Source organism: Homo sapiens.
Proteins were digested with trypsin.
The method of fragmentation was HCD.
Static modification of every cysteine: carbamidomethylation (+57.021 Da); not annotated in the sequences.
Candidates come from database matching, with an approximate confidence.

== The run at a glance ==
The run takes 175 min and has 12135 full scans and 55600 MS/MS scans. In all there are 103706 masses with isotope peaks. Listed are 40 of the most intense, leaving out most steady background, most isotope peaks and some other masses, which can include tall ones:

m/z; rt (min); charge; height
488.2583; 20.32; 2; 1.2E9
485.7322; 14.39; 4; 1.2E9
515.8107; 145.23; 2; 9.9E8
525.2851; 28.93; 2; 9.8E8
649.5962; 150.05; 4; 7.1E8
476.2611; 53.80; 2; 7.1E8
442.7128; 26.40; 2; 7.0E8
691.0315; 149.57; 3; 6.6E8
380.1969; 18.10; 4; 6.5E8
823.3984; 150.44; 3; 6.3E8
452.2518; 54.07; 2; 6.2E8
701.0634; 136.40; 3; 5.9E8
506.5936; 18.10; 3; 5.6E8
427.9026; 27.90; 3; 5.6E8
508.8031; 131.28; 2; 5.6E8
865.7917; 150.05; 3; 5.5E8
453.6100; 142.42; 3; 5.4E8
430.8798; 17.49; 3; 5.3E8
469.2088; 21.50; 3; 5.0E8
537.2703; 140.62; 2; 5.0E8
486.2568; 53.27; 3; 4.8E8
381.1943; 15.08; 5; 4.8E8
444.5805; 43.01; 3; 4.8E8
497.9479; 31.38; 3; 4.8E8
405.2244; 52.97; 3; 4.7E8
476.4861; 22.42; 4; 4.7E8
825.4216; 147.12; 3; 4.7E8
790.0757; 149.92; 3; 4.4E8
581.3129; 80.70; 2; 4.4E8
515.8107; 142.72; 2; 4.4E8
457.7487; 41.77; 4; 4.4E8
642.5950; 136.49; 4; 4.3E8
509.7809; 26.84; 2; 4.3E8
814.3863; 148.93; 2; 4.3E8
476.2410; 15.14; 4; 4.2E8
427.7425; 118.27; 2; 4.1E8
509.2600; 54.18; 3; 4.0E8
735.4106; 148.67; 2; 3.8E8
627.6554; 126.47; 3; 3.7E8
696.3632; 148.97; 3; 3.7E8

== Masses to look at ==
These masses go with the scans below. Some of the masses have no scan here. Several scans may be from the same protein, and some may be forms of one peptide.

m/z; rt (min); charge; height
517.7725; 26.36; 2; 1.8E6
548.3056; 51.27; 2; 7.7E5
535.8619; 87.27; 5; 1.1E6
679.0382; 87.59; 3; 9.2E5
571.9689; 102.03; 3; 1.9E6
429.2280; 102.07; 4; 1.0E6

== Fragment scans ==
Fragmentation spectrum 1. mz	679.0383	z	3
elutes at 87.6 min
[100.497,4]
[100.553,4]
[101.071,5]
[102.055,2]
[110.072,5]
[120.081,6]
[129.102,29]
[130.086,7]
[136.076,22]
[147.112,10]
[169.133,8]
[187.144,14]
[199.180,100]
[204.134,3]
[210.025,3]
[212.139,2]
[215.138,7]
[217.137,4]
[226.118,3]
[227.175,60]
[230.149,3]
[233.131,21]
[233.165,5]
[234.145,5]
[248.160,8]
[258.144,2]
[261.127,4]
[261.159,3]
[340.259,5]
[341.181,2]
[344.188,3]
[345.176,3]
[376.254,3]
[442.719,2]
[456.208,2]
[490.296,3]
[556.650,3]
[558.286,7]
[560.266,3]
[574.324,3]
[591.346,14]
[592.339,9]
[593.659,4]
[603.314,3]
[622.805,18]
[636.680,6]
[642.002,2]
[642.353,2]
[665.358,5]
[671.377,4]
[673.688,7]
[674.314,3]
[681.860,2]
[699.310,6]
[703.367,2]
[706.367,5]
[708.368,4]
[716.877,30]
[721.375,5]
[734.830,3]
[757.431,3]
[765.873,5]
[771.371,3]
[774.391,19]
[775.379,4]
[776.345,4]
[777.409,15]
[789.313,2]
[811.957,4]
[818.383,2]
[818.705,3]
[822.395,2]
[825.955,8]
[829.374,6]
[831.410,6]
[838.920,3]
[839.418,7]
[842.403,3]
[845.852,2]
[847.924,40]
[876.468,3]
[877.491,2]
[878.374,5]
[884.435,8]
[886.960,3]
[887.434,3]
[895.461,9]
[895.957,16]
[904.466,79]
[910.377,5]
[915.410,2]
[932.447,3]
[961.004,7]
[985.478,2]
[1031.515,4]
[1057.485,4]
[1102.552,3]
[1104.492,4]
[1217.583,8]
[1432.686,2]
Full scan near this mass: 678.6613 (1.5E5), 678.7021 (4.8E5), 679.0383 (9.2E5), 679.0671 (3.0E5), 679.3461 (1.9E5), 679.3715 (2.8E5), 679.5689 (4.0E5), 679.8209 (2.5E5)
Top hit: LIIFDARQNSVADTNKTK picked at isotope +1
Conf.: 0.99
Protein: Phosphatidylinositol-3-phosphate phosphatase MTMR1 (MTMR1, Q13613)
Ions assigned:
101.07,Q immonium
120.08,F immonium
129.10,y1-H2O
130.09,y1-NH3
147.11,y1
199.18,a2
227.18,b2
230.15,y2-H2O
233.17,internal-IF-CO
248.16,y2
258.14,internal-SVA
261.16,internal-IF
340.26,b3
345.18,y6-NH3^2+
376.25,y3
490.30,y4
574.32,y5-NH3
591.35,y5
603.31,y11^2+
706.37,y6
708.37,y13-NH3^2+
716.88,y13^2+
765.87,y14-NH3^2+
774.39,y14^2+
777.41,y7
838.92,y15-H2O^2+
839.42,y15-NH3^2+
847.92,y15^2+
895.46,y16-H2O^2+
895.96,y16-NH3^2+
904.47,y16^2+
961.00,y17^2+

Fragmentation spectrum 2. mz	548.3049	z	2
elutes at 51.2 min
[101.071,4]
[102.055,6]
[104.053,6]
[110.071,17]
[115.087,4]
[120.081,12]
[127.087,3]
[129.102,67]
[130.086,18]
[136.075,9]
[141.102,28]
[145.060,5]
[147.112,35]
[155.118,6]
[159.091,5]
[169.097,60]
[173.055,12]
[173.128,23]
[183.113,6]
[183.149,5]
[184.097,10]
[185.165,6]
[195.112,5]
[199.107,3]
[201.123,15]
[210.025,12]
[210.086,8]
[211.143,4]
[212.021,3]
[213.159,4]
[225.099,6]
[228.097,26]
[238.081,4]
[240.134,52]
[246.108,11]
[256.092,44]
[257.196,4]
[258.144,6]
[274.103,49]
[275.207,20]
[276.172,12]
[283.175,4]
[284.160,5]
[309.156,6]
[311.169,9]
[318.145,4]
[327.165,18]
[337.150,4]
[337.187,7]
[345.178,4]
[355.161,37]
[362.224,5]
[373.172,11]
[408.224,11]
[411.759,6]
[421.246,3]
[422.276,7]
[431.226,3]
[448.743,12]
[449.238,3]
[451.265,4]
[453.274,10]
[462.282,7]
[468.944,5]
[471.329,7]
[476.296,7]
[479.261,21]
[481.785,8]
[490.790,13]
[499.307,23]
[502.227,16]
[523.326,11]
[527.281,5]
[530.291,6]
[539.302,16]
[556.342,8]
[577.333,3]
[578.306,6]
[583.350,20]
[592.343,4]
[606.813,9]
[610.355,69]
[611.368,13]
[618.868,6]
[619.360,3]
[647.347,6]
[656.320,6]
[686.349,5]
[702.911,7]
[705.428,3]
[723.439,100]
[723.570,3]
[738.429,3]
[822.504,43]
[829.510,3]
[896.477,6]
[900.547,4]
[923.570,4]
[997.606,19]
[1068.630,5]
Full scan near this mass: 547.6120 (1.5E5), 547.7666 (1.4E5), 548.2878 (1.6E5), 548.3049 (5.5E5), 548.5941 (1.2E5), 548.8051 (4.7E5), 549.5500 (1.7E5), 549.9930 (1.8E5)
Top hit: DGTVISTFKK
Conf.: 0.99
Protein: Histone deacetylase 5 (HDAC5, Q9UQL6)
Ions assigned:
120.08,F immonium
129.10,y1-H2O
130.09,y1-NH3
145.06,a2
147.11,y1
173.06,b2
173.13,internal-TV-CO
183.11,internal-TV-H2O
185.17,internal-VI-CO
201.12,internal-TV
213.16,internal-VI
240.13,internal-GTV-H2O
246.11,a3
256.09,b3-H2O
257.20,y2-H2O
258.14,internal-GTV
274.10,b3
275.21,y2
276.17,internal-FK
345.18,a4
355.16,b4-H2O
362.22,y6^2+
373.17,b4
411.76,y7^2+
422.28,y3
449.24,internal-ISTF
453.27,y8-H2O^2+
462.28,y8^2+
481.79,y9-H2O^2+
490.79,y9^2+
523.33,y4
539.30,prec-H2O^2+
592.34,y5-H2O
610.36,y5
656.32,b7-H2O
705.43,y6-H2O
723.44,y6
822.50,y7

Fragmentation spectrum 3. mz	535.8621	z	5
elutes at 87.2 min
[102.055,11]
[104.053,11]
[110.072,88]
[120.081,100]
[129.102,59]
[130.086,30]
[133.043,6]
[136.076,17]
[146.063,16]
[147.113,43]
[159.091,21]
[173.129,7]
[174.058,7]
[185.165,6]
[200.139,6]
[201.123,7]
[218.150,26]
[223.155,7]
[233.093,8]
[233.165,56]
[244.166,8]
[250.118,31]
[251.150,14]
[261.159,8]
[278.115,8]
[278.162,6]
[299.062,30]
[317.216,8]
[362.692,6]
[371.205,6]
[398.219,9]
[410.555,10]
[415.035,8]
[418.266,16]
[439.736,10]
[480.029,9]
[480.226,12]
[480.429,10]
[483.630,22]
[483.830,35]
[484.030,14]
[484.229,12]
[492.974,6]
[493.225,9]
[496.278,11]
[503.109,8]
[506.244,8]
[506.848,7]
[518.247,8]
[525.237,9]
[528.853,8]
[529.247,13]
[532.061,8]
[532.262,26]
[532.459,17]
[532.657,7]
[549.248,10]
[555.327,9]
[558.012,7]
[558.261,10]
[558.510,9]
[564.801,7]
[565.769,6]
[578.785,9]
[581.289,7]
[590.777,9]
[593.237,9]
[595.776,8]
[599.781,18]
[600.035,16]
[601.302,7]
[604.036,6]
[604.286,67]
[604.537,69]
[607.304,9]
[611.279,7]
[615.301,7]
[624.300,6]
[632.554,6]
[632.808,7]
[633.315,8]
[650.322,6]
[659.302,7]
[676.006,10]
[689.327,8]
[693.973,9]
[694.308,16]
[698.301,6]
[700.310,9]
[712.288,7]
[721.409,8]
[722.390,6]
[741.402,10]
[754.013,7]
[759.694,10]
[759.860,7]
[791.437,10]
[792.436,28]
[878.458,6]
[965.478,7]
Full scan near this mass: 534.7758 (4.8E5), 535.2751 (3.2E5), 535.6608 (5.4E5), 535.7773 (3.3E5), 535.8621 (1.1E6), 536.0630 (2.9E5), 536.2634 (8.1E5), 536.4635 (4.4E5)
Top hit: FLHQERMDVCETHLHWHTVAK picked at isotope +1
Conf.: 0.99
Protein: Amyloid-beta precursor protein (APP, P05067)
Ions assigned:
102.06,E immonium
104.05,M immonium
110.07,H immonium
120.08,F immonium
129.10,y1-H2O
130.09,y1-NH3
133.04,C(cam) immonium
147.11,y1
159.09,W immonium
200.14,y2-H2O
201.12,y2-NH3
218.15,y2
233.17,a2
261.16,b2
278.16,y5^2+
317.22,y3
362.69,y6-NH3^2+
371.21,y6^2+
398.22,b3
410.56,y10^3+
418.27,y4
439.74,y7^2+
483.63,y19^5+
483.83,y19^5+ iso1
484.03,y19^5+ iso2
484.23,y19^5+ iso3
496.28,y8^2+
506.24,y20^5+
529.25,b8^2+
532.06,prec-H2O^5+
532.26,prec-NH3^5+
532.46,prec-NH3^5+ iso1
532.66,prec-NH3^5+ iso2
555.33,y5
564.80,y9^2+
578.79,b9^2+
741.40,y6
759.69,y18^3+
759.86,y12^2+
878.46,y7

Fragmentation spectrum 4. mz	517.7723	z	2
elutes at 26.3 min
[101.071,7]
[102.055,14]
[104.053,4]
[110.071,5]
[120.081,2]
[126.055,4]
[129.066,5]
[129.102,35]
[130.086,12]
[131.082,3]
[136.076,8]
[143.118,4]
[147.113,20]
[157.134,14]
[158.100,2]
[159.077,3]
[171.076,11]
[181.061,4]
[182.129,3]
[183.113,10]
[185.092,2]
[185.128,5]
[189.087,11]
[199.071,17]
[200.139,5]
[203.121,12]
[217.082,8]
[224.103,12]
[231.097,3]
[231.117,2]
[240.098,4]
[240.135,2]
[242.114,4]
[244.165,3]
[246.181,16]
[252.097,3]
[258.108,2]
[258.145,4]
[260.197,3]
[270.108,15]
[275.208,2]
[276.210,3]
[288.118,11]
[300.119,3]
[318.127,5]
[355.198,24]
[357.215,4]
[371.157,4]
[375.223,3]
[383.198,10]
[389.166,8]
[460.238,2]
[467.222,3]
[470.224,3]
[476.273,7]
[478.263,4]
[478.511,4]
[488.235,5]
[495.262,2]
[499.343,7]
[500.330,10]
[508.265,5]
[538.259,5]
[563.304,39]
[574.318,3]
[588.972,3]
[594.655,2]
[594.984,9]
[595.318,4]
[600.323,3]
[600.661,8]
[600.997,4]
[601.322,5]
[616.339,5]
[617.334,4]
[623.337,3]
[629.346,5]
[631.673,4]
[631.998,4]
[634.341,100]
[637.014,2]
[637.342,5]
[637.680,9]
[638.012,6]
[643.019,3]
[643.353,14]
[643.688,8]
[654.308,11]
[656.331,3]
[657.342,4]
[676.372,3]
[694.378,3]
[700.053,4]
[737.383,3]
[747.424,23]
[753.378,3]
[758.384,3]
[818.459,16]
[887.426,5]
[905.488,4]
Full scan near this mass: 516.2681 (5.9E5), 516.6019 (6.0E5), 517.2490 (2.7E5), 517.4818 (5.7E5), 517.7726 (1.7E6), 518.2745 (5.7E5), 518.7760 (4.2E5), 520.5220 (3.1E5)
Top hit: ESAIASTEVK
Conf.: 0.99
Protein: Histone deacetylase 5 (HDAC5, Q9UQL6)
Ions assigned:
102.06,a1
129.10,y1-H2O
130.09,y1-NH3
131.08,internal-SA-CO
147.11,y1
157.13,internal-AI-CO
159.08,internal-SA
185.13,internal-AI
189.09,a2
199.07,b2-H2O
217.08,b2
231.10,internal-TE
246.18,y2
270.11,b3-H2O
288.12,b3
300.12,internal-STE-H2O
318.13,internal-STE
357.22,y3-H2O
375.22,y3
389.17,internal-ASTE
476.27,y4
563.30,y5
634.34,y6
747.42,y7
818.46,y8
905.49,y9

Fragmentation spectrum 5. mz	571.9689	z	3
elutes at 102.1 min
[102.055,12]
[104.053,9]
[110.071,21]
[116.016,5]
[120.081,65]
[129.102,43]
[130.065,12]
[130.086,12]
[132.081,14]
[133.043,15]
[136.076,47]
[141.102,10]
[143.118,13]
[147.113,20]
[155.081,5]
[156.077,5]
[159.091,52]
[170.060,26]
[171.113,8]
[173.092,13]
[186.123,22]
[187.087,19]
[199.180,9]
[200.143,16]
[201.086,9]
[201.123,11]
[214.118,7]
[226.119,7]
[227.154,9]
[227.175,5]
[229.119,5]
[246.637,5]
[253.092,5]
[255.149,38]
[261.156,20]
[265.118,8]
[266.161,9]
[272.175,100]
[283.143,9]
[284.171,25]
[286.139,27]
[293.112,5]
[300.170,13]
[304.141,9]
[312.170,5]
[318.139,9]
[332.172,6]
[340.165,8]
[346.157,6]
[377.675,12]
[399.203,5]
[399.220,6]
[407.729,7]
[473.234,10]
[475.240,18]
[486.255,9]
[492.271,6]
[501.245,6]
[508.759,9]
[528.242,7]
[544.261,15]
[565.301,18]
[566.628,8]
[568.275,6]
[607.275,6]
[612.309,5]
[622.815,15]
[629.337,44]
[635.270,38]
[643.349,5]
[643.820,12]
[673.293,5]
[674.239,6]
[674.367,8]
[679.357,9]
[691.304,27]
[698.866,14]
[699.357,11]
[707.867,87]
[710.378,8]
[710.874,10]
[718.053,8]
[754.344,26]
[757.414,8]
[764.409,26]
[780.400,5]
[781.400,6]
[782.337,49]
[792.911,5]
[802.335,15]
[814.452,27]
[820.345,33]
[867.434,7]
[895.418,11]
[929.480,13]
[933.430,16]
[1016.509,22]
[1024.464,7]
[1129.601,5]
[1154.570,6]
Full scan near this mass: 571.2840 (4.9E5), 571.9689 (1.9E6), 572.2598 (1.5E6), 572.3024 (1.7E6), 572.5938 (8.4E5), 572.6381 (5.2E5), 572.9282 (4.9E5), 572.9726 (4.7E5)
Top hit: WIGLDLSN(deam)GKPRDNK
Conf.: 0.99
Protein: T-complex protein 1 subunit alpha (TCP1, P17987)
Ions assigned:
129.10,y1-H2O
130.09,y1-NH3
147.11,y1
159.09,W immonium
261.16,y2
272.18,a2
286.14,internal-GLD
300.17,b2
399.22,y7-NH3^2+
407.73,y7^2+
508.76,y9^2+
565.30,y10^2+
612.31,y5-NH3
622.82,y11^2+
629.34,y5
679.36,y12^2+
698.87,y13-H2O^2+
699.36,y13-NH3^2+
707.87,y13^2+
764.41,y14^2+
814.45,y7
929.48,y8
1016.51,y9
1129.60,y10

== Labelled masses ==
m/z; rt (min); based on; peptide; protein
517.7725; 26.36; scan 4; ESAIASTEVK; HDAC5
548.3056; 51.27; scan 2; DGTVISTFKK; HDAC5
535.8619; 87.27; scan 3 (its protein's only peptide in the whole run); FLHQERMDVCETHLHWHTVAK picked at isotope +1; APP (rests on one peptide)
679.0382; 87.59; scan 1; LIIFDARQNSVADTNKTK picked at isotope +1; MTMR1
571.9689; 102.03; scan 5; WIGLDLSN(deam)GKPRDNK; TCP1
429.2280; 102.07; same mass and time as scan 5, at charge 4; WIGLDLSN(deam)GKPRDNK; TCP1

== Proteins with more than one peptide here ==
- Scans 2 and 4: 2 peptides of Histone deacetylase 5 (HDAC5, Q9UQL6). These scans cover residues 175-184 and 286-295 of its 1122 residues.